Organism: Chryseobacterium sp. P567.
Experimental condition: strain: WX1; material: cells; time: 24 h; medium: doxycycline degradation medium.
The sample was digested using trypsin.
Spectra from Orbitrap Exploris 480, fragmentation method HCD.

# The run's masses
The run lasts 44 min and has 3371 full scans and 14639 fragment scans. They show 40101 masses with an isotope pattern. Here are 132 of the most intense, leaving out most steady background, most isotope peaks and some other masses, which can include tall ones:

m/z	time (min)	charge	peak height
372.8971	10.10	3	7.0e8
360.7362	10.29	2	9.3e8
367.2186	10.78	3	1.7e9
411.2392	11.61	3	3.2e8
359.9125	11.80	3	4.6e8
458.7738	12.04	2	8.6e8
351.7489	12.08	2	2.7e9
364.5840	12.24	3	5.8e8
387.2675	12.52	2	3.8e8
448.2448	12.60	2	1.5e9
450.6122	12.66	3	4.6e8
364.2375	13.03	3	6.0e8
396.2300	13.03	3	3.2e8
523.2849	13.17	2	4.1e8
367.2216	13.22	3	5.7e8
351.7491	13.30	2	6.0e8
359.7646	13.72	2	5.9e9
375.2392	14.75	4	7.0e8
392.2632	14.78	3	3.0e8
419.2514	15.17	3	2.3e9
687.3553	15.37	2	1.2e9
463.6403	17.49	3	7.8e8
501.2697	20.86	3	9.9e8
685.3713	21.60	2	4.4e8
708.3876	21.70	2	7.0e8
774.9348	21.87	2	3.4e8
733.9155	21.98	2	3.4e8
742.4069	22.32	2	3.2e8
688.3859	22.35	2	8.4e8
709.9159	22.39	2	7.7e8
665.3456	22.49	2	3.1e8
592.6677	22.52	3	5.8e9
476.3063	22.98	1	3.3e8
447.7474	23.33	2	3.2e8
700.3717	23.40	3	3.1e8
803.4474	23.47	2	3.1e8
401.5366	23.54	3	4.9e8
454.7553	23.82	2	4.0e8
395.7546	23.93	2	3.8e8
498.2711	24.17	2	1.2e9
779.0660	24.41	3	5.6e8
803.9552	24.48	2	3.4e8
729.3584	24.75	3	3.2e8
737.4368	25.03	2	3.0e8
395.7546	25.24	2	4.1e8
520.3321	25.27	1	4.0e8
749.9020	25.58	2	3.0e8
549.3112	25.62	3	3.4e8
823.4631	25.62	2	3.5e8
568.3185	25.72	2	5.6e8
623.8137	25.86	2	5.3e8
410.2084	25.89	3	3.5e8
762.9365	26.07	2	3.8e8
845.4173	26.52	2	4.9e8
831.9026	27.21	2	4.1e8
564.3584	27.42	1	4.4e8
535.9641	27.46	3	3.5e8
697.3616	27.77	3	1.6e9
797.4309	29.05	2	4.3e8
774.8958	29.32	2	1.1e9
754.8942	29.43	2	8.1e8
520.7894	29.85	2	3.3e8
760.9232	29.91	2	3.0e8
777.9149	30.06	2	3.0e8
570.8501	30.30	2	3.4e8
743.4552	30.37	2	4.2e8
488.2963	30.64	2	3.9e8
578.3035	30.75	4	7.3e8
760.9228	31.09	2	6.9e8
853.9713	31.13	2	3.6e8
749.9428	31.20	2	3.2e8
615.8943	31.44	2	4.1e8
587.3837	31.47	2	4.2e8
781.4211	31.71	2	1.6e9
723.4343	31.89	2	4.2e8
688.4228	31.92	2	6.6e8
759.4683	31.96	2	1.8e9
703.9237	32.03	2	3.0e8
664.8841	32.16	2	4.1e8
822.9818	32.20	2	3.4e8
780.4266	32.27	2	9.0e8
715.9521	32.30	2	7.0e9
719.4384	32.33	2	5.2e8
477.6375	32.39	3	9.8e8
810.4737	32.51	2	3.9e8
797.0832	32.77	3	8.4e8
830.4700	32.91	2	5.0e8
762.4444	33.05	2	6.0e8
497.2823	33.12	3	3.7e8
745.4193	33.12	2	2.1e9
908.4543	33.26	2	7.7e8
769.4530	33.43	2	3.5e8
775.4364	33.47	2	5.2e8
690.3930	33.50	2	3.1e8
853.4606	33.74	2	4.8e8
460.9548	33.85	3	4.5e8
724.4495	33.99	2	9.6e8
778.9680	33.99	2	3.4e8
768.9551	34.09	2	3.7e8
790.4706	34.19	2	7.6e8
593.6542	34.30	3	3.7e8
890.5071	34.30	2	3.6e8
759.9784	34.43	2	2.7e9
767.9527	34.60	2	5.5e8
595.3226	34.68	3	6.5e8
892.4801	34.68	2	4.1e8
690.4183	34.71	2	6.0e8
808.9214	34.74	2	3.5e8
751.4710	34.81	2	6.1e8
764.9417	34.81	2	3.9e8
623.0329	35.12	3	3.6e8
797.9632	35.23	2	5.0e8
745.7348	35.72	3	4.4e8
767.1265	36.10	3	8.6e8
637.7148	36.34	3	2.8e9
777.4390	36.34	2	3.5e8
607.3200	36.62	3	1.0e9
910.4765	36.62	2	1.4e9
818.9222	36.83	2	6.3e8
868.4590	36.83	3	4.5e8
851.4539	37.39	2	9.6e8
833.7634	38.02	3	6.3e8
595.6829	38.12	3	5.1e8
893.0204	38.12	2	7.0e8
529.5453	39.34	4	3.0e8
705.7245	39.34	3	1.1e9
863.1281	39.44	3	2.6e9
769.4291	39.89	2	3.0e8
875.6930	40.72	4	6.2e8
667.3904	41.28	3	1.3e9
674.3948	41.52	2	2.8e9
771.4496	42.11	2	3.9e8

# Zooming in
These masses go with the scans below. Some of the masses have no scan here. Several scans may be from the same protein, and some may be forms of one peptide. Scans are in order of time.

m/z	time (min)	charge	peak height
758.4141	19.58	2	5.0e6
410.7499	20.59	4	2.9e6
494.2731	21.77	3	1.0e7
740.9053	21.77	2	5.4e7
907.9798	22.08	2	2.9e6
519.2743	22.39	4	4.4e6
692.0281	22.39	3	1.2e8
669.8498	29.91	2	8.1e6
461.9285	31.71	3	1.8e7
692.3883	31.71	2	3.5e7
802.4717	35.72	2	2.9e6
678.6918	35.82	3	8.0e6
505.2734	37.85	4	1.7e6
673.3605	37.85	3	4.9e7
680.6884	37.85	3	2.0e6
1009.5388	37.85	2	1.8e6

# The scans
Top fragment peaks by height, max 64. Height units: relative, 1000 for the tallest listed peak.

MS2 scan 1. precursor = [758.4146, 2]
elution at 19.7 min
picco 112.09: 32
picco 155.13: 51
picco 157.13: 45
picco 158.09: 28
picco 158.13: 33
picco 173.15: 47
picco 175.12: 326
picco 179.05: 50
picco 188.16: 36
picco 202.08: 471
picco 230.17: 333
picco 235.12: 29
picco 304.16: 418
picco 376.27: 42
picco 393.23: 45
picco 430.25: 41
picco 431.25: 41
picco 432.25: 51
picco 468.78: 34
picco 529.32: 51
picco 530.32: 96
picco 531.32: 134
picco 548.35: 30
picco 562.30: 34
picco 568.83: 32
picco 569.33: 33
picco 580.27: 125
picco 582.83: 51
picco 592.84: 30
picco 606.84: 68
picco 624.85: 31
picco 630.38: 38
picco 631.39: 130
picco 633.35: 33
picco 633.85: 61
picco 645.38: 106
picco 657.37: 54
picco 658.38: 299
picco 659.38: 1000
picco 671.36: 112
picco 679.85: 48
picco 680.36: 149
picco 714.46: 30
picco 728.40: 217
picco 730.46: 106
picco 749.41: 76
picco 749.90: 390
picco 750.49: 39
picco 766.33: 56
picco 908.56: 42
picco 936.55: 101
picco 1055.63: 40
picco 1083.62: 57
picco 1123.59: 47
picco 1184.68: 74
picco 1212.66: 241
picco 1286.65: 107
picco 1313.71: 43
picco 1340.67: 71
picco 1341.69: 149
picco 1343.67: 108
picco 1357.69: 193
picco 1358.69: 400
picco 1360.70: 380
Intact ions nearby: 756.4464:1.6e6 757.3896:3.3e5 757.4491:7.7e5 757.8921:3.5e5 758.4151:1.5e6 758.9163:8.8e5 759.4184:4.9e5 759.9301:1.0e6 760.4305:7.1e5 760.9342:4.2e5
Best match: (+229.16)-YK(+229.16)GEFEER (98%)
From: Chaperone protein ClpB (clpB, A0A411DSM7, Chryseobacterium indologenes)
Ion assignments:
picco 112.09: 32 immonium R-NH3
picco 155.13: 51 ?
picco 157.13: 45 ?
picco 158.09: 28 y1-NH3
picco 158.13: 33 ?
picco 173.15: 47 ?
picco 175.12: 326 y1
picco 179.05: 50 ?
picco 188.16: 36 ?
picco 202.08: 471 ?
picco 230.17: 333 whole tag
picco 235.12: 29 ?
picco 304.16: 418 y2
picco 376.27: 42 ?
picco 393.23: 45 b1
picco 430.25: 41 ?
picco 431.25: 41 ?
picco 432.25: 51 ?
picco 468.78: 34 b4^2+
picco 529.32: 51 ?
picco 530.32: 96 ?
picco 531.32: 134 ?
picco 548.35: 30 ?
picco 562.30: 34 y7^2+
picco 568.83: 32 ?
picco 569.33: 33 ?
picco 580.27: 125 y4
picco 582.83: 51 ?
picco 592.84: 30 ?
picco 606.84: 68 b6^2+
picco 624.85: 31 ?
picco 630.38: 38 ?
picco 631.39: 130 ?
picco 633.35: 33 ?
picco 633.85: 61 ?
picco 645.38: 106 ?
picco 657.37: 54 ?
picco 658.38: 299 ?
picco 659.38: 1000 ?
picco 671.36: 112 b7^2+
picco 679.85: 48 ?
picco 680.36: 149 ?
picco 714.46: 30 ?
picco 728.40: 217 ?
picco 730.46: 106 ?
picco 749.41: 76 precursor-H2O^2+
picco 749.90: 390 precursor-NH3^2+
picco 750.49: 39 b2
picco 766.33: 56 y6
picco 908.56: 42 a4
picco 936.55: 101 b4
picco 1055.63: 40 a5
picco 1083.62: 57 b5
picco 1123.59: 47 y7
picco 1184.68: 74 ?
picco 1212.66: 241 b6
picco 1286.65: 107 ?
picco 1313.71: 43 ?
picco 1340.67: 71 ?
picco 1341.69: 149 ?
picco 1343.67: 108 ?
picco 1357.69: 193 ?
picco 1358.69: 400 ?
picco 1360.70: 380 ?

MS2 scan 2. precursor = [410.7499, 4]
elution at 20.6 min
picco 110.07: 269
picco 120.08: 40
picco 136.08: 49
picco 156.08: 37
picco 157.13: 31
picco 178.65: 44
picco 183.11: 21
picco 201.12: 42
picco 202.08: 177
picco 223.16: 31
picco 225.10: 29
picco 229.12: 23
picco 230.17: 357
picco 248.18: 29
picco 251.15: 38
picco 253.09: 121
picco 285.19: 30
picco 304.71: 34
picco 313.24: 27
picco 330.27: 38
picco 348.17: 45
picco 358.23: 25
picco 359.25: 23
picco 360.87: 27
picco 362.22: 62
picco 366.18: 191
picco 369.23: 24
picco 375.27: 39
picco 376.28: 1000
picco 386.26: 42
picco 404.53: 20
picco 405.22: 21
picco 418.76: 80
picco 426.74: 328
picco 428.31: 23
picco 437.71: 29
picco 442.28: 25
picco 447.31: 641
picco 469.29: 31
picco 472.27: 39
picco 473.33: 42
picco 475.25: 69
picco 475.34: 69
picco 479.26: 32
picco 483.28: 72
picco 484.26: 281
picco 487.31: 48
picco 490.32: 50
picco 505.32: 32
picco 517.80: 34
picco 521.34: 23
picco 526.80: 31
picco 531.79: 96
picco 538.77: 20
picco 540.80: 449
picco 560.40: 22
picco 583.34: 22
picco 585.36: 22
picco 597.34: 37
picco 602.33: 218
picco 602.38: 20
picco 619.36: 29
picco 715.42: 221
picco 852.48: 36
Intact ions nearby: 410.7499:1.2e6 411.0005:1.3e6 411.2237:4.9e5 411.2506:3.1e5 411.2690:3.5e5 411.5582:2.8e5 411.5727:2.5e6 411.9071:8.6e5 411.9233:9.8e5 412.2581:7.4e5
Best match: IDHLK(+229.16)EDIAK(+229.16) (99%)
From: Chaperone protein ClpB (clpB, A0A411DSM7, Chryseobacterium indologenes)
Ion assignments:
picco 110.07: 269 immonium H
picco 120.08: 40 ?
picco 136.08: 49 ?
picco 156.08: 37 ?
picco 157.13: 31 ?
picco 178.65: 44 ?
picco 183.11: 21 ?
picco 201.12: 42 a2
picco 202.08: 177 ?
picco 223.16: 31 internal-HL-CO
picco 225.10: 29 internal-DH-CO
picco 229.12: 23 b2
picco 230.17: 357 whole tag
picco 248.18: 29 ?
picco 251.15: 38 internal-HL
picco 253.09: 121 internal-DH
picco 285.19: 30 ?
picco 304.71: 34 ?
picco 313.24: 27 ?
picco 330.27: 38 ?
picco 348.17: 45 b3-H2O
picco 358.23: 25 ?
picco 359.25: 23 y1-NH3
picco 360.87: 27 b7^3+
picco 362.22: 62 ?
picco 366.18: 191 b3
picco 369.23: 24 ?
picco 375.27: 39 ?
picco 376.28: 1000 y1
picco 386.26: 42 ?
picco 404.53: 20 ?
picco 405.22: 21 ?
picco 418.76: 80 b5^2+
picco 426.74: 328 ?
picco 428.31: 23 ?
picco 437.71: 29 ?
picco 442.28: 25 ?
picco 447.31: 641 y2
picco 469.29: 31 ?
picco 472.27: 39 ?
picco 473.33: 42 ?
picco 475.25: 69 ?
picco 475.34: 69 ?
picco 479.26: 32 b4
picco 483.28: 72 b6^2+
picco 484.26: 281 ?
picco 487.31: 48 internal-K(+229.16)E
picco 490.32: 50 ?
picco 505.32: 32 ?
picco 517.80: 34 ?
picco 521.34: 23 ?
picco 526.80: 31 ?
picco 531.79: 96 b7-H2O^2+
picco 538.77: 20 ?
picco 540.80: 449 b7^2+
picco 560.40: 22 y3
picco 583.34: 22 ?
picco 585.36: 22 ?
picco 597.34: 37 b8^2+
picco 602.33: 218 internal-K(+229.16)ED
picco 602.38: 20 ?
picco 619.36: 29 ?
picco 715.42: 221 internal-LK(+229.16)ED
picco 852.48: 36 ?

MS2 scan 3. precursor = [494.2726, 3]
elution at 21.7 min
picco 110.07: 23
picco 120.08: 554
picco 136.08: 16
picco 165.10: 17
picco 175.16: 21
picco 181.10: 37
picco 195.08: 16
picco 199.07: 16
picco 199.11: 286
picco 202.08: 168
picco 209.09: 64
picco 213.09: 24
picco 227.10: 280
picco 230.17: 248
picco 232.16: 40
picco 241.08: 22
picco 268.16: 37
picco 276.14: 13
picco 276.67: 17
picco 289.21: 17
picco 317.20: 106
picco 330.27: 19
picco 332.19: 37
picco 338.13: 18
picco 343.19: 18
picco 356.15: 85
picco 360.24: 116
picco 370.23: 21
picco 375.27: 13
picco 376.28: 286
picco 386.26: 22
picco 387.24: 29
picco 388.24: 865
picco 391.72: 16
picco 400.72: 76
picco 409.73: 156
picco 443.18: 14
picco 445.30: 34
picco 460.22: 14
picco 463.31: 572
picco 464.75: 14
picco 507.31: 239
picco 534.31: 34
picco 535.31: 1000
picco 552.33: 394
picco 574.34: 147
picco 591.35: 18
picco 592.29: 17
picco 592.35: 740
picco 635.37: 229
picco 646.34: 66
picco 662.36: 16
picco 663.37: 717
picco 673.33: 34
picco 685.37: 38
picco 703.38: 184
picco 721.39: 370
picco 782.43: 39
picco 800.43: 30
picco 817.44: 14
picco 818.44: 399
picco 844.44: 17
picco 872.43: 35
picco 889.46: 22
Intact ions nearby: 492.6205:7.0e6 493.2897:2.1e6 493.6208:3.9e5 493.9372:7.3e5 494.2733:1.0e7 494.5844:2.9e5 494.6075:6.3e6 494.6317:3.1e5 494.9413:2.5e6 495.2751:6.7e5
Best match: (+229.16)-SAFQPEESK(+229.16) (99%)
From: Imidazolonepropionase (EU348_02145, A0A411DI27, Chryseobacterium indologenes)
Ion assignments:
picco 110.07: 23 ?
picco 120.08: 554 immonium F
picco 136.08: 16 ?
picco 165.10: 17 ?
picco 175.16: 21 ?
picco 181.10: 37 ?
picco 195.08: 16 ?
picco 199.07: 16 ?
picco 199.11: 286 internal-PE-CO
picco 202.08: 168 ?
picco 209.09: 64 internal-PE-H2O
picco 213.09: 24 ?
picco 227.10: 280 internal-PE
picco 230.17: 248 whole tag
picco 232.16: 40 y2^2+
picco 241.08: 22 ?
picco 268.16: 37 ?
picco 276.14: 13 internal-FQ
picco 276.67: 17 ?
picco 289.21: 17 a1
picco 317.20: 106 b1
picco 330.27: 19 ?
picco 332.19: 37 ?
picco 338.13: 18 internal-PEE-H2O
picco 343.19: 18 ?
picco 356.15: 85 internal-PEE
picco 360.24: 116 a2
picco 370.23: 21 b2-H2O
picco 375.27: 13 ?
picco 376.28: 286 y1
picco 386.26: 22 ?
picco 387.24: 29 ?
picco 388.24: 865 b2
picco 391.72: 16 ?
picco 400.72: 76 y5-H2O^2+
picco 409.73: 156 y5^2+
picco 443.18: 14 internal-PEES
picco 445.30: 34 y2-H2O
picco 460.22: 14 ?
picco 463.31: 572 y2
picco 464.75: 14 y6-H2O^2+
picco 507.31: 239 a3
picco 534.31: 34 ?
picco 535.31: 1000 b3
picco 552.33: 394 ?
picco 574.34: 147 y3-H2O
picco 591.35: 18 ?
picco 592.29: 17 ?
picco 592.35: 740 y3
picco 635.37: 229 a4
picco 646.34: 66 b4-NH3
picco 662.36: 16 ?
picco 663.37: 717 b4
picco 673.33: 34 ?
picco 685.37: 38 ?
picco 703.38: 184 y4-H2O
picco 721.39: 370 y4
picco 782.43: 39 ?
picco 800.43: 30 y5-H2O
picco 817.44: 14 ?
picco 818.44: 399 y5
picco 844.44: 17 ?
picco 872.43: 35 b6-NH3
picco 889.46: 22 b6

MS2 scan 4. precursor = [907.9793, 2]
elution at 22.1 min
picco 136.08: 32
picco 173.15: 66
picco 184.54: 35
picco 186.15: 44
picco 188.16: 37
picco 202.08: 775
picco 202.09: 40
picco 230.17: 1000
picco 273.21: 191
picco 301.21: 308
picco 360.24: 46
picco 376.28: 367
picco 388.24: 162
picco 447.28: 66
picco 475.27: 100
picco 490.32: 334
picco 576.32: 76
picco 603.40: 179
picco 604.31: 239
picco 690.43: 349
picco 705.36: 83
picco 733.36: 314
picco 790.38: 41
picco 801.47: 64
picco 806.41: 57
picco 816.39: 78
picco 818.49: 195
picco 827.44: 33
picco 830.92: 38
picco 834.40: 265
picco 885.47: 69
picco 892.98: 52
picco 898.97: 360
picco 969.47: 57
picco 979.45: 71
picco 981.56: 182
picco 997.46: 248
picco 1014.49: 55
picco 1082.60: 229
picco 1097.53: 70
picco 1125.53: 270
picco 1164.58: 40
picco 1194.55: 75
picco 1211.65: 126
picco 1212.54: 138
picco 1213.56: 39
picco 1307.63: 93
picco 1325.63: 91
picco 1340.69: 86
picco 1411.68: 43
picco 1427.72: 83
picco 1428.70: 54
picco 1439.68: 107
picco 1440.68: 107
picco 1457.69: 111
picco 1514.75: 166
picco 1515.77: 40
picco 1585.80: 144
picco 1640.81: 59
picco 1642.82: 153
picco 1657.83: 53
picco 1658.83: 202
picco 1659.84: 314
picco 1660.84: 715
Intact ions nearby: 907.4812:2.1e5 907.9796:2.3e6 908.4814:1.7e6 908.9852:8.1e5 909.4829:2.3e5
Best match: (+229.16)-ASSEETYQSLNK(+229.16) (99%)
From: Chaperone protein ClpB (clpB, A0A411DSM7, Chryseobacterium indologenes)
Ion assignments:
picco 136.08: 32 immonium Y
picco 173.15: 66 ?
picco 184.54: 35 ?
picco 186.15: 44 ?
picco 188.16: 37 ?
picco 202.08: 775 ?
picco 202.09: 40 ?
picco 230.17: 1000 whole tag
picco 273.21: 191 a1
picco 301.21: 308 b1
picco 360.24: 46 a2
picco 376.28: 367 y1
picco 388.24: 162 b2
picco 447.28: 66 a3
picco 475.27: 100 b3
picco 490.32: 334 y2
picco 576.32: 76 a4
picco 603.40: 179 y3
picco 604.31: 239 b4
picco 690.43: 349 y4
picco 705.36: 83 y10-H2O^2+
picco 733.36: 314 b5
picco 790.38: 41 ?
picco 801.47: 64 y5-NH3
picco 806.41: 57 a6
picco 816.39: 78 b6-H2O
picco 818.49: 195 y5
picco 827.44: 33 ?
picco 830.92: 38 ?
picco 834.40: 265 b6
picco 885.47: 69 ?
picco 892.98: 52 ?
picco 898.97: 360 precursor-H2O^2+
picco 969.47: 57 a7
picco 979.45: 71 b7-H2O
picco 981.56: 182 y6
picco 997.46: 248 b7
picco 1014.49: 55 ?
picco 1082.60: 229 y7
picco 1097.53: 70 a8
picco 1125.53: 270 b8
picco 1164.58: 40 ?
picco 1194.55: 75 b9-H2O
picco 1211.65: 126 y8
picco 1212.54: 138 ?
picco 1213.56: 39 ?
picco 1307.63: 93 b10-H2O
picco 1325.63: 91 b10
picco 1340.69: 86 y9
picco 1411.68: 43 a11
picco 1427.72: 83 y10
picco 1428.70: 54 ?
picco 1439.68: 107 b11
picco 1440.68: 107 b11 M+1
picco 1457.69: 111 ?
picco 1514.75: 166 y11
picco 1515.77: 40 ?
picco 1585.80: 144 ?
picco 1640.81: 59 ?
picco 1642.82: 153 ?
picco 1657.83: 53 ?
picco 1658.83: 202 ?
picco 1659.84: 314 ?
picco 1660.84: 715 ?

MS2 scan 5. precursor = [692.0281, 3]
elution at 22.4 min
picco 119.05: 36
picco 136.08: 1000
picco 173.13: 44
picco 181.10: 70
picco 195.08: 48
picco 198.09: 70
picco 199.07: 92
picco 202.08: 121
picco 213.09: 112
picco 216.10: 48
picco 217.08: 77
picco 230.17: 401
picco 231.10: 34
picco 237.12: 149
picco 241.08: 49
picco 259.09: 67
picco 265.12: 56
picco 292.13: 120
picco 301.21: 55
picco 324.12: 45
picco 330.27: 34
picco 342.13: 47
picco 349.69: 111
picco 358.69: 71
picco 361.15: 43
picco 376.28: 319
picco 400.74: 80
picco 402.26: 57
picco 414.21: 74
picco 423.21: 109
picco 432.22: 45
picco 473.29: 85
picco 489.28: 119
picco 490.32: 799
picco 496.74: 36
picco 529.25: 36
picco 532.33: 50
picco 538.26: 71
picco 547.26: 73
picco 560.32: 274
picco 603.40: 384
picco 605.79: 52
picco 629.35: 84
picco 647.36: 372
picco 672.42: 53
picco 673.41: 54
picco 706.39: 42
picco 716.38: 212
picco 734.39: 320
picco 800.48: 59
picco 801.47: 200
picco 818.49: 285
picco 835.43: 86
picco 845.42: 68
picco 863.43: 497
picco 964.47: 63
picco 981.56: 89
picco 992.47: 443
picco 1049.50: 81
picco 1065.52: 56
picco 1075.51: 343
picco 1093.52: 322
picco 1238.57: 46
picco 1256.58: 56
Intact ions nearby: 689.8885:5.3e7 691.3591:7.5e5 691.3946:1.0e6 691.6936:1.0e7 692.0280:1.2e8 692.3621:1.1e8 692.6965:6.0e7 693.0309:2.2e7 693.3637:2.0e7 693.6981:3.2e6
Compared with scan 4, the neutral mass is about 259.12 Da heavier. Shared peaks include scan 4's b1, y1, y2, y3, y5 and y6. Shifted by that mass: that scan's b2 to 647.36 (b5 here), b3 to 734.39 (b6 here), b4 to 863.43 (b7 here), b5 to 992.47 (b8 here), b6 to 1093.52 (b9 here).
Best match: (+229.16)-ATSASSEETYQSLNK(+229.16) (99%)
From: Chaperone protein ClpB (clpB, A0A411DSM7, Chryseobacterium indologenes)
Ion assignments:
picco 119.05: 36 ?
picco 136.08: 1000 immonium Y
picco 173.13: 44 ?
picco 181.10: 70 ?
picco 195.08: 48 ?
picco 198.09: 70 internal-QS-H2O
picco 199.07: 92 internal-SE-H2O
picco 202.08: 121 ?
picco 213.09: 112 internal-ET-H2O
picco 216.10: 48 internal-QS
picco 217.08: 77 internal-SE
picco 230.17: 401 whole tag
picco 231.10: 34 internal-ET
picco 237.12: 149 internal-TY-CO
picco 241.08: 49 internal-EE-H2O
picco 259.09: 67 internal-EE
picco 265.12: 56 internal-TY
picco 292.13: 120 internal-YQ
picco 301.21: 55 b1
picco 324.12: 45 ?
picco 330.27: 34 ?
picco 342.13: 47 ?
picco 349.69: 111 ?
picco 358.69: 71 ?
picco 361.15: 43 ?
picco 376.28: 319 y1
picco 400.74: 80 y5-H2O^2+
picco 402.26: 57 b2
picco 414.21: 74 ?
picco 423.21: 109 ?
picco 432.22: 45 ?
picco 473.29: 85 y2-NH3
picco 489.28: 119 b3
picco 490.32: 799 y2
picco 496.74: 36 ?
picco 529.25: 36 ?
picco 532.33: 50 a4
picco 538.26: 71 ?
picco 547.26: 73 ?
picco 560.32: 274 b4
picco 603.40: 384 y3
picco 605.79: 52 ?
picco 629.35: 84 b5-H2O
picco 647.36: 372 b5
picco 672.42: 53 y4-H2O
picco 673.41: 54 y4-NH3
picco 706.39: 42 a6
picco 716.38: 212 b6-H2O
picco 734.39: 320 b6
picco 800.48: 59 y5-H2O
picco 801.47: 200 y5-NH3
picco 818.49: 285 y5
picco 835.43: 86 a7
picco 845.42: 68 b7-H2O
picco 863.43: 497 b7
picco 964.47: 63 ?
picco 981.56: 89 y6
picco 992.47: 443 b8
picco 1049.50: 81 ?
picco 1065.52: 56 a9
picco 1075.51: 343 b9-H2O
picco 1093.52: 322 b9
picco 1238.57: 46 b10-H2O
picco 1256.58: 56 b10

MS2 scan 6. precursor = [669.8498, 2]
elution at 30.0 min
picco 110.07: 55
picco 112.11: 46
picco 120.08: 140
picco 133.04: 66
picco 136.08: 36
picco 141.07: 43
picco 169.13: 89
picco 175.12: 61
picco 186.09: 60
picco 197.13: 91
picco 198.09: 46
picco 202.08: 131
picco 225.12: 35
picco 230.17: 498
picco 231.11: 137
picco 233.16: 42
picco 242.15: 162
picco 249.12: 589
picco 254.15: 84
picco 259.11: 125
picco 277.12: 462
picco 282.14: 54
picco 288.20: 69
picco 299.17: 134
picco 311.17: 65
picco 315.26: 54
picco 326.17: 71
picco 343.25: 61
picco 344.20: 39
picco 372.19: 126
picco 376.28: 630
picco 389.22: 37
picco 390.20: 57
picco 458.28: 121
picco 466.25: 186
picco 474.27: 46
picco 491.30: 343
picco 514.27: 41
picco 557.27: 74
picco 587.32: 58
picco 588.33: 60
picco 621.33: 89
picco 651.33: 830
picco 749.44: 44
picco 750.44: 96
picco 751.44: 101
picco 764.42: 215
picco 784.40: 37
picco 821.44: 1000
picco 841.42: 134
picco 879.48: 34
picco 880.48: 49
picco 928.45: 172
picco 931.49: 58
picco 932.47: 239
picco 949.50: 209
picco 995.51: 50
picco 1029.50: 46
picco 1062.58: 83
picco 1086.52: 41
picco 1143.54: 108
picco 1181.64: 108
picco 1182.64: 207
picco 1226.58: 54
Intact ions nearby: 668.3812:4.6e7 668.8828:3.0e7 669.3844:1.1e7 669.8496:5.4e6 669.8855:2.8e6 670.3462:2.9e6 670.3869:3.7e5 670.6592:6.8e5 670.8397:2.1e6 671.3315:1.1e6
Best match: EFLQGLC(+57.02)DK(+229.16) (99%)
From: Probable ATP-binding protein YbiT (EU348_05600, A0A411DJZ8, Chryseobacterium indologenes)
Ion assignments:
picco 110.07: 55 ?
picco 112.11: 46 ?
picco 120.08: 140 immonium F
picco 133.04: 66 immonium C(cam)
picco 136.08: 36 ?
picco 141.07: 43 ?
picco 169.13: 89 ?
picco 175.12: 61 ?
picco 186.09: 60 internal-QG
picco 197.13: 91 ?
picco 198.09: 46 ?
picco 202.08: 131 ?
picco 225.12: 35 ?
picco 230.17: 498 whole tag
picco 231.11: 137 ?
picco 233.16: 42 ?
picco 242.15: 162 internal-LQ
picco 249.12: 589 a2
picco 254.15: 84 ?
picco 259.11: 125 b2-H2O
picco 277.12: 462 b2
picco 282.14: 54 ?
picco 288.20: 69 ?
picco 299.17: 134 internal-LQG
picco 311.17: 65 ?
picco 315.26: 54 ?
picco 326.17: 71 ?
picco 343.25: 61 ?
picco 344.20: 39 ?
picco 372.19: 126 b3-H2O
picco 376.28: 630 y1
picco 389.22: 37 internal-FLQ
picco 390.20: 57 b3
picco 458.28: 121 ?
picco 466.25: 186 y6-H2O^2+
picco 474.27: 46 ?
picco 491.30: 343 y2
picco 514.27: 41 ?
picco 557.27: 74 b5-H2O
picco 587.32: 58 ?
picco 588.33: 60 ?
picco 621.33: 89 ?
picco 651.33: 830 y3
picco 749.44: 44 ?
picco 750.44: 96 ?
picco 751.44: 101 ?
picco 764.42: 215 y4
picco 784.40: 37 ?
picco 821.44: 1000 y5
picco 841.42: 134 ?
picco 879.48: 34 ?
picco 880.48: 49 ?
picco 928.45: 172 ?
picco 931.49: 58 y6-H2O
picco 932.47: 239 y6-NH3
picco 949.50: 209 y6
picco 995.51: 50 ?
picco 1029.50: 46 ?
picco 1062.58: 83 y7
picco 1086.52: 41 ?
picco 1143.54: 108 ?
picco 1181.64: 108 ?
picco 1182.64: 207 ?
picco 1226.58: 54 ?

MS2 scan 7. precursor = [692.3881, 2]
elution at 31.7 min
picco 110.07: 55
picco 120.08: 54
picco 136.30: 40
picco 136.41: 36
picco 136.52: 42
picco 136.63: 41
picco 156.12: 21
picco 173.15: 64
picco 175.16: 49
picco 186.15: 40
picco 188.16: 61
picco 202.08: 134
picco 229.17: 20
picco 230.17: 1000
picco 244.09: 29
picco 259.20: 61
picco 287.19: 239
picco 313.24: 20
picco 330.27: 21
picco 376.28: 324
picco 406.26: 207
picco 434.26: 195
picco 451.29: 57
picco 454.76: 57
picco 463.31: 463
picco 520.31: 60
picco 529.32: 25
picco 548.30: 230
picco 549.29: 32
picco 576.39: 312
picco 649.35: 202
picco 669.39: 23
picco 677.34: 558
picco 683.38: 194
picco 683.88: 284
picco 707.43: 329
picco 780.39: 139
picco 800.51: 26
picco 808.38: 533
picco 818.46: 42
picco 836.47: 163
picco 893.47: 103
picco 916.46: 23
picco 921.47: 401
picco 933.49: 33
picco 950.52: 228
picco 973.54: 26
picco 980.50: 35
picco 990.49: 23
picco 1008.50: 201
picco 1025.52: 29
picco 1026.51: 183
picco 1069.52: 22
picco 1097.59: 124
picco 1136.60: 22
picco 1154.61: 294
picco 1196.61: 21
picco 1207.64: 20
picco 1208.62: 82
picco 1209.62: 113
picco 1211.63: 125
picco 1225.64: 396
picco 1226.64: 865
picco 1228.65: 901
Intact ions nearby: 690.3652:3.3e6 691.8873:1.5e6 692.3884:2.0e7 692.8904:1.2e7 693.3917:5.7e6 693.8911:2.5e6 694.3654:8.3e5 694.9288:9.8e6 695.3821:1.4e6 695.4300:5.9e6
Best match: (+229.16)-GFNEMLSK(+229.16) (99%)
From: Chaperone protein ClpB (clpB, A0A411DSM7, Chryseobacterium indologenes)
Ion assignments:
picco 110.07: 55 ?
picco 120.08: 54 immonium F
picco 136.30: 40 ?
picco 136.41: 36 ?
picco 136.52: 42 ?
picco 136.63: 41 ?
picco 156.12: 21 ?
picco 173.15: 64 ?
picco 175.16: 49 ?
picco 186.15: 40 ?
picco 188.16: 61 ?
picco 202.08: 134 ?
picco 229.17: 20 ?
picco 230.17: 1000 whole tag
picco 244.09: 29 internal-NE
picco 259.20: 61 a1
picco 287.19: 239 b1
picco 313.24: 20 ?
picco 330.27: 21 ?
picco 376.28: 324 y1
picco 406.26: 207 a2
picco 434.26: 195 b2
picco 451.29: 57 ?
picco 454.76: 57 ?
picco 463.31: 463 y2
picco 520.31: 60 a3
picco 529.32: 25 ?
picco 548.30: 230 b3
picco 549.29: 32 ?
picco 576.39: 312 y3
picco 649.35: 202 a4
picco 669.39: 23 ?
picco 677.34: 558 b4
picco 683.38: 194 precursor-H2O^2+
picco 683.88: 284 precursor-NH3^2+
picco 707.43: 329 y4
picco 780.39: 139 a5
picco 800.51: 26 ?
picco 808.38: 533 b5
picco 818.46: 42 y5-H2O
picco 836.47: 163 y5
picco 893.47: 103 a6
picco 916.46: 23 ?
picco 921.47: 401 b6
picco 933.49: 33 y6-NH3
picco 950.52: 228 y6
picco 973.54: 26 ?
picco 980.50: 35 a7
picco 990.49: 23 b7-H2O
picco 1008.50: 201 b7
picco 1025.52: 29 ?
picco 1026.51: 183 ?
picco 1069.52: 22 ?
picco 1097.59: 124 y7
picco 1136.60: 22 ?
picco 1154.61: 294 ?
picco 1196.61: 21 ?
picco 1207.64: 20 ?
picco 1208.62: 82 ?
picco 1209.62: 113 ?
picco 1211.63: 125 ?
picco 1225.64: 396 ?
picco 1226.64: 865 ?
picco 1228.65: 901 ?

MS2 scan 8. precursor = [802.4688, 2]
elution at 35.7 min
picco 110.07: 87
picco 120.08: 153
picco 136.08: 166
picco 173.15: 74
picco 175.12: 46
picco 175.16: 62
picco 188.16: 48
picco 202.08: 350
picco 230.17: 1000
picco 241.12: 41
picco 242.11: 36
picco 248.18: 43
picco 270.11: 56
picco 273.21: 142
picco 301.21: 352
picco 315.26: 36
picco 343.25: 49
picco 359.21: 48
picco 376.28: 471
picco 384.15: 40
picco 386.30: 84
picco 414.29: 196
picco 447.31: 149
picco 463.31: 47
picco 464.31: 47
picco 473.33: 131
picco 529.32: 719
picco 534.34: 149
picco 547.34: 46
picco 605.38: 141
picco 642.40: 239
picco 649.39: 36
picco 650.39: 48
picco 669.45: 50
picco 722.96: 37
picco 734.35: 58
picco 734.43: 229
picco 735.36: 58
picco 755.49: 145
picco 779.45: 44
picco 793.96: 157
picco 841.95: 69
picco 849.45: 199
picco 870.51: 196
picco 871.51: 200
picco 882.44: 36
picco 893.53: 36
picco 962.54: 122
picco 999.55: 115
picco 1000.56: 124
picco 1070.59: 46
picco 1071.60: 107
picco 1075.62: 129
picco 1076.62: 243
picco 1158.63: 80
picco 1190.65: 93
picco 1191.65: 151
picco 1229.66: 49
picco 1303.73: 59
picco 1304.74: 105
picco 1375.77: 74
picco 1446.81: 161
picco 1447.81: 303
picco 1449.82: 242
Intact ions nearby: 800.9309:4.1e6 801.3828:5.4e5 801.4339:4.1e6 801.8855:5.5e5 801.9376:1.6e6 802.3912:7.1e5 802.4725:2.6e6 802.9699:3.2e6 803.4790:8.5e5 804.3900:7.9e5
Best match: (+229.16)-AIDLIDEASAK(+229.16) (99%)
From: Chaperone protein ClpB (clpB, A0A411DSM7, Chryseobacterium indologenes)
Ion assignments:
picco 110.07: 87 ?
picco 120.08: 153 ?
picco 136.08: 166 ?
picco 173.15: 74 ?
picco 175.12: 46 ?
picco 175.16: 62 ?
picco 188.16: 48 ?
picco 202.08: 350 ?
picco 230.17: 1000 whole tag
picco 241.12: 41 ?
picco 242.11: 36 ?
picco 248.18: 43 ?
picco 270.11: 56 ?
picco 273.21: 142 a1
picco 301.21: 352 b1
picco 315.26: 36 ?
picco 343.25: 49 ?
picco 359.21: 48 ?
picco 376.28: 471 y1
picco 384.15: 40 ?
picco 386.30: 84 a2
picco 414.29: 196 b2
picco 447.31: 149 y2
picco 463.31: 47 ?
picco 464.31: 47 ?
picco 473.33: 131 ?
picco 529.32: 719 b3
picco 534.34: 149 y3
picco 547.34: 46 ?
picco 605.38: 141 y4
picco 642.40: 239 b4
picco 649.39: 36 ?
picco 650.39: 48 ?
picco 669.45: 50 ?
picco 722.96: 37 ?
picco 734.35: 58 ?
picco 734.43: 229 y5
picco 735.36: 58 ?
picco 755.49: 145 b5
picco 779.45: 44 ?
picco 793.96: 157 ?
picco 841.95: 69 ?
picco 849.45: 199 y6
picco 870.51: 196 b6
picco 871.51: 200 b6 M+1
picco 882.44: 36 ?
picco 893.53: 36 ?
picco 962.54: 122 y7
picco 999.55: 115 b7
picco 1000.56: 124 b7 M+1
picco 1070.59: 46 b8
picco 1071.60: 107 ?
picco 1075.62: 129 y8
picco 1076.62: 243 ?
picco 1158.63: 80 ?
picco 1190.65: 93 y9
picco 1191.65: 151 ?
picco 1229.66: 49 ?
picco 1303.73: 59 y10
picco 1304.74: 105 ?
picco 1375.77: 74 ?
picco 1446.81: 161 ?
picco 1447.81: 303 ?
picco 1449.82: 242 ?

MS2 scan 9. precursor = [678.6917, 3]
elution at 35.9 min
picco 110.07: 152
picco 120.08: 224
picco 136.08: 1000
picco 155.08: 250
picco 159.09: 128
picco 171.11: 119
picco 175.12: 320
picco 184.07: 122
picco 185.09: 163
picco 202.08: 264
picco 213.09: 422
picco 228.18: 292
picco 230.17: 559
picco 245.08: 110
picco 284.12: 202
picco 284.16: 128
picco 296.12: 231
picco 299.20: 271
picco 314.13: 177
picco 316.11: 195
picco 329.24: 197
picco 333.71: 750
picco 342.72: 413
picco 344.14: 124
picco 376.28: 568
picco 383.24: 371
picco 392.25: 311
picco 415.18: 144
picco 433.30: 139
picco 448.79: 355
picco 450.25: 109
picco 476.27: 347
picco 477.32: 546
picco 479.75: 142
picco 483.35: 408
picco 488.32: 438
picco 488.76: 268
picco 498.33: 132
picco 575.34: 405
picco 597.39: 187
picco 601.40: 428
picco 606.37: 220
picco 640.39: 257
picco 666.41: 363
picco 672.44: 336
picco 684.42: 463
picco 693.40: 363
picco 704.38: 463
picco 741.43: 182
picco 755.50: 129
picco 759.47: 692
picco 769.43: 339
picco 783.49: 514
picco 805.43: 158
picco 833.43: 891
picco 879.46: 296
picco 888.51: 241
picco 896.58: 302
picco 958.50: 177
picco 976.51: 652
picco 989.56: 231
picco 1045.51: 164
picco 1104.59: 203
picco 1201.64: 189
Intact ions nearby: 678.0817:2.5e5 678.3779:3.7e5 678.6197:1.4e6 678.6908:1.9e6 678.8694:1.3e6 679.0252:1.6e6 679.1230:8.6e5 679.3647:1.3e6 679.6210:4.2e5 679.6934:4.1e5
Best match: (+229.16)-VM(+15.99)VEEPDTESAISILR (99%)
From: Chaperone protein ClpB (clpB, A0A411DSM7, Chryseobacterium indologenes)
Ion assignments:
picco 110.07: 152 ?
picco 120.08: 224 ?
picco 136.08: 1000 ?
picco 155.08: 250 ?
picco 159.09: 128 ?
picco 171.11: 119 ?
picco 175.12: 320 y1
picco 184.07: 122 ?
picco 185.09: 163 ?
picco 202.08: 264 ?
picco 213.09: 422 ?
picco 228.18: 292 ?
picco 230.17: 559 whole tag
picco 245.08: 110 ?
picco 284.12: 202 ?
picco 284.16: 128 ?
picco 296.12: 231 internal-PDT-H2O
picco 299.20: 271 ?
picco 314.13: 177 internal-PDT
picco 316.11: 195 ?
picco 329.24: 197 b1
picco 333.71: 750 ?
picco 342.72: 413 ?
picco 344.14: 124 ?
picco 376.28: 568 ?
picco 383.24: 371 ?
picco 392.25: 311 ?
picco 415.18: 144 ?
picco 433.30: 139 ?
picco 448.79: 355 ?
picco 450.25: 109 ?
picco 476.27: 347 b2
picco 477.32: 546 ?
picco 479.75: 142 ?
picco 483.35: 408 ?
picco 488.32: 438 y4
picco 488.76: 268 ?
picco 498.33: 132 ?
picco 575.34: 405 b3
picco 597.39: 187 ?
picco 601.40: 428 y5
picco 606.37: 220 ?
picco 640.39: 257 b4-CH4SO
picco 666.41: 363 ?
picco 672.44: 336 y6
picco 684.42: 463 ?
picco 693.40: 363 ?
picco 704.38: 463 b4
picco 741.43: 182 ?
picco 755.50: 129 ?
picco 759.47: 692 y7
picco 769.43: 339 b5-CH4SO
picco 783.49: 514 ?
picco 805.43: 158 a5
picco 833.43: 891 b5
picco 879.46: 296 ?
picco 888.51: 241 y8
picco 896.58: 302 ?
picco 958.50: 177 ?
picco 976.51: 652 ?
picco 989.56: 231 y9
picco 1045.51: 164 b7
picco 1104.59: 203 y10
picco 1201.64: 189 y11

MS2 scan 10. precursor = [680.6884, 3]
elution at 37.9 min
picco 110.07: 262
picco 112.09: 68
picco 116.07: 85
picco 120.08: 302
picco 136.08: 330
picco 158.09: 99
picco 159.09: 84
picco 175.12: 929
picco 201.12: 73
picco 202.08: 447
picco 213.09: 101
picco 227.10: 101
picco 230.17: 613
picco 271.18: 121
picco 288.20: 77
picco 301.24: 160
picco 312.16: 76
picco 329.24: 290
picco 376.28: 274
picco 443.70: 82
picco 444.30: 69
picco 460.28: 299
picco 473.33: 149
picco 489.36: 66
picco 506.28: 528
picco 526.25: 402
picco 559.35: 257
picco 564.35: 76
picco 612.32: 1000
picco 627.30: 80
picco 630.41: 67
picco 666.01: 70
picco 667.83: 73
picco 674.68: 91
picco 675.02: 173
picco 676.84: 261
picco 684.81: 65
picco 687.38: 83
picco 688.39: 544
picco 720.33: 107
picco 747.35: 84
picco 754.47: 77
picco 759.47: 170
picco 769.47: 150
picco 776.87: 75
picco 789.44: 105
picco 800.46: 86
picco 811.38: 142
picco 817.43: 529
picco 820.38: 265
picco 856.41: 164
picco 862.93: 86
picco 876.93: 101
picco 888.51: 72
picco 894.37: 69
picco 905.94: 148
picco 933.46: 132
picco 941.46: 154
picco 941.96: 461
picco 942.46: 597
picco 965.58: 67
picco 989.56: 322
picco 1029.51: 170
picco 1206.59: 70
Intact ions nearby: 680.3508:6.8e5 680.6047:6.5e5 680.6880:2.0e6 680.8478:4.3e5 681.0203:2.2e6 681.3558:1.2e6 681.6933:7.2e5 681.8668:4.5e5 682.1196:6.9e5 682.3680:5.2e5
Against scan 9, the neutral mass is about 5.99 Da heavier. Recurring here: scan 9's b1, y1, y7, y8 and y9.
Best match: (+229.16)-VMVEEPDTESAISILR + a sodium ion in place of a proton (+21.982 Da) (site open) (90%)
From: Chaperone protein ClpB (clpB, A0A411DSM7, Chryseobacterium indologenes)
Ion assignments:
picco 110.07: 262 ?
picco 112.09: 68 immonium R-NH3
picco 116.07: 85 ?
picco 120.08: 302 ?
picco 136.08: 330 ?
picco 158.09: 99 y1-NH3
picco 159.09: 84 ?
picco 175.12: 929 y1
picco 201.12: 73 internal-IS
picco 202.08: 447 ?
picco 213.09: 101 ?
picco 227.10: 101 internal-EP
picco 230.17: 613 whole tag
picco 271.18: 121 y2-NH3
picco 288.20: 77 y2
picco 301.24: 160 a1
picco 312.16: 76 ?
picco 329.24: 290 b1
picco 376.28: 274 ?
picco 443.70: 82 ?
picco 444.30: 69 ?
picco 460.28: 299 b2
picco 473.33: 149 ?
picco 489.36: 66 ?
picco 506.28: 528 ?
picco 526.25: 402 ?
picco 559.35: 257 b3
picco 564.35: 76 ?
picco 612.32: 1000 y11^2+
picco 627.30: 80 ?
picco 630.41: 67 ?
picco 666.01: 70 ?
picco 667.83: 73 y12-H2O^2+
picco 674.68: 91 precursor-H2O^3+
picco 675.02: 173 precursor-H2O^3+ M+1
picco 676.84: 261 y12^2+
picco 684.81: 65 ?
picco 687.38: 83 ?
picco 688.39: 544 b4
picco 720.33: 107 ?
picco 747.35: 84 ?
picco 754.47: 77 ?
picco 759.47: 170 y7
picco 769.47: 150 ?
picco 776.87: 75 ?
picco 789.44: 105 a5
picco 800.46: 86 ?
picco 811.38: 142 ?
picco 817.43: 529 b5
picco 820.38: 265 ?
picco 856.41: 164 y15^2+
picco 862.93: 86 ?
picco 876.93: 101 ?
picco 888.51: 72 y8
picco 894.37: 69 ?
picco 905.94: 148 ?
picco 933.46: 132 ?
picco 941.46: 154 ?
picco 941.96: 461 ?
picco 942.46: 597 ?
picco 965.58: 67 ?
picco 989.56: 322 y9
picco 1029.51: 170 ?
picco 1206.59: 70 y11-NH3

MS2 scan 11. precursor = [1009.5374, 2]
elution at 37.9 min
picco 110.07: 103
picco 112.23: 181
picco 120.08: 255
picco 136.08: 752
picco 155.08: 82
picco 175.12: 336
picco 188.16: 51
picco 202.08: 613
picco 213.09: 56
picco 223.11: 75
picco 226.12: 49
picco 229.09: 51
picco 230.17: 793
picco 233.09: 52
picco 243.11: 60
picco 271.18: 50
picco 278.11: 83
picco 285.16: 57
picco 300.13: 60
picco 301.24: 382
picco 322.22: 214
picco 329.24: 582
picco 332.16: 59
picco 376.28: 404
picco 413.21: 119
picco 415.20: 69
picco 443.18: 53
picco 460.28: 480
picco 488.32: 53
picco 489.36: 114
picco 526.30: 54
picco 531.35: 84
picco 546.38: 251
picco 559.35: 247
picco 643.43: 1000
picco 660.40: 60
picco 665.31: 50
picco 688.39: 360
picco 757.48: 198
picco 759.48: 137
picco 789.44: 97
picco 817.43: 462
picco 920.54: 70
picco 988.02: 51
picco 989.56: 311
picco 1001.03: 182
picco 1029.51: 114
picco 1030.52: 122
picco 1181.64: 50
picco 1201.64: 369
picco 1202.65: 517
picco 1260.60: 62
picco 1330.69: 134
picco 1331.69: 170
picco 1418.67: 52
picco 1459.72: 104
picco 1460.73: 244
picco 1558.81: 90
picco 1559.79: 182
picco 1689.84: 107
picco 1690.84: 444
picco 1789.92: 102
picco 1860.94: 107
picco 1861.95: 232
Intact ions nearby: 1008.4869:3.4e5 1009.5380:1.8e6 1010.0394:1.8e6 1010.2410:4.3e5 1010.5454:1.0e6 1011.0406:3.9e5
Against scan 9, this peptide measures about 15.99 Da lighter. Recurring here: scan 9's b1, y1, y4, y7, y9 and y11. Shifted by that mass: scan 9's b2 to 460.28, b3 to 559.35, b4 to 688.39, b5 to 817.43, b7 to 1029.51.
Best match: (+229.16)-VMVEEPDTESAISILR (99%)
From: Chaperone protein ClpB (clpB, A0A411DSM7, Chryseobacterium indologenes)
Ion assignments:
picco 110.07: 103 ?
picco 112.23: 181 ?
picco 120.08: 255 ?
picco 136.08: 752 ?
picco 155.08: 82 ?
picco 175.12: 336 y1
picco 188.16: 51 ?
picco 202.08: 613 ?
picco 213.09: 56 ?
picco 223.11: 75 ?
picco 226.12: 49 ?
picco 229.09: 51 ?
picco 230.17: 793 whole tag
picco 233.09: 52 ?
picco 243.11: 60 ?
picco 271.18: 50 y2-NH3
picco 278.11: 83 ?
picco 285.16: 57 ?
picco 300.13: 60 ?
picco 301.24: 382 a1
picco 322.22: 214 ?
picco 329.24: 582 b1
picco 332.16: 59 ?
picco 376.28: 404 ?
picco 413.21: 119 ?
picco 415.20: 69 ?
picco 443.18: 53 internal-EPDT
picco 460.28: 480 b2
picco 488.32: 53 y4
picco 489.36: 114 ?
picco 526.30: 54 ?
picco 531.35: 84 a3
picco 546.38: 251 ?
picco 559.35: 247 b3
picco 643.43: 1000 ?
picco 660.40: 60 a4
picco 665.31: 50 ?
picco 688.39: 360 b4
picco 757.48: 198 ?
picco 759.48: 137 y7
picco 789.44: 97 a5
picco 817.43: 462 b5
picco 920.54: 70 ?
picco 988.02: 51 ?
picco 989.56: 311 y9
picco 1001.03: 182 precursor-NH3^2+
picco 1029.51: 114 b7
picco 1030.52: 122 b7 M+1
picco 1181.64: 50 ?
picco 1201.64: 369 y11
picco 1202.65: 517 y11 M+1
picco 1260.60: 62 ?
picco 1330.69: 134 y12
picco 1331.69: 170 y12 M+1
picco 1418.67: 52 ?
picco 1459.72: 104 y13
picco 1460.73: 244 ?
picco 1558.81: 90 y14
picco 1559.79: 182 ?
picco 1689.84: 107 y15
picco 1690.84: 444 ?
picco 1789.92: 102 ?
picco 1860.94: 107 ?
picco 1861.95: 232 ?

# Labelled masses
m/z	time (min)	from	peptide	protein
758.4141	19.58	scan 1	(+229.16)-YK(+229.16)GEFEER	clpB
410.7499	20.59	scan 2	IDHLK(+229.16)EDIAK(+229.16)	clpB
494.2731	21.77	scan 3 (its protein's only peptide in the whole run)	(+229.16)-SAFQPEESK(+229.16)	Imidazolonepropionase (A0A411DI27) (rests on one peptide)
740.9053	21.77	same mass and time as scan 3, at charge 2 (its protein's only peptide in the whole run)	(+229.16)-SAFQPEESK(+229.16)	Imidazolonepropionase (A0A411DI27) (rests on one peptide)
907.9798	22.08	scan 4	(+229.16)-ASSEETYQSLNK(+229.16)	clpB
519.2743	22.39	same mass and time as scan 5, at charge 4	(+229.16)-ATSASSEETYQSLNK(+229.16)	clpB
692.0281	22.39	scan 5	(+229.16)-ATSASSEETYQSLNK(+229.16)	clpB
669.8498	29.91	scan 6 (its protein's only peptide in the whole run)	EFLQGLC(+57.02)DK(+229.16)	Probable ATP-binding protein YbiT (A0A411DJZ8) (rests on one peptide)
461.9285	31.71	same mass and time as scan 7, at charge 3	(+229.16)-GFNEMLSK(+229.16)	clpB
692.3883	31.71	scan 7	(+229.16)-GFNEMLSK(+229.16)	clpB
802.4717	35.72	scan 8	(+229.16)-AIDLIDEASAK(+229.16)	clpB
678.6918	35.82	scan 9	(+229.16)-VM(+15.99)VEEPDTESAISILR	clpB
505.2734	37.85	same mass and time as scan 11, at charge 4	(+229.16)-VMVEEPDTESAISILR	clpB
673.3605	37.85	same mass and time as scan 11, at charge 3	(+229.16)-VMVEEPDTESAISILR	clpB
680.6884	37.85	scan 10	(+229.16)-VMVEEPDTESAISILR and a sodium ion in place of a proton (+21.982 Da), position not fixed by the fragments	clpB
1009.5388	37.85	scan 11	(+229.16)-VMVEEPDTESAISILR	clpB

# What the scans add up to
- Scans 1, 2, 4, 5, 7, 8, 9, 10 and 11: 7 peptides of Chaperone protein ClpB (clpB, A0A411DSM7, Chryseobacterium indologenes). These scans cover residues 147-161, 249-256, 334-349, 388-398, 436-445 and 784-791 of its 863 residues.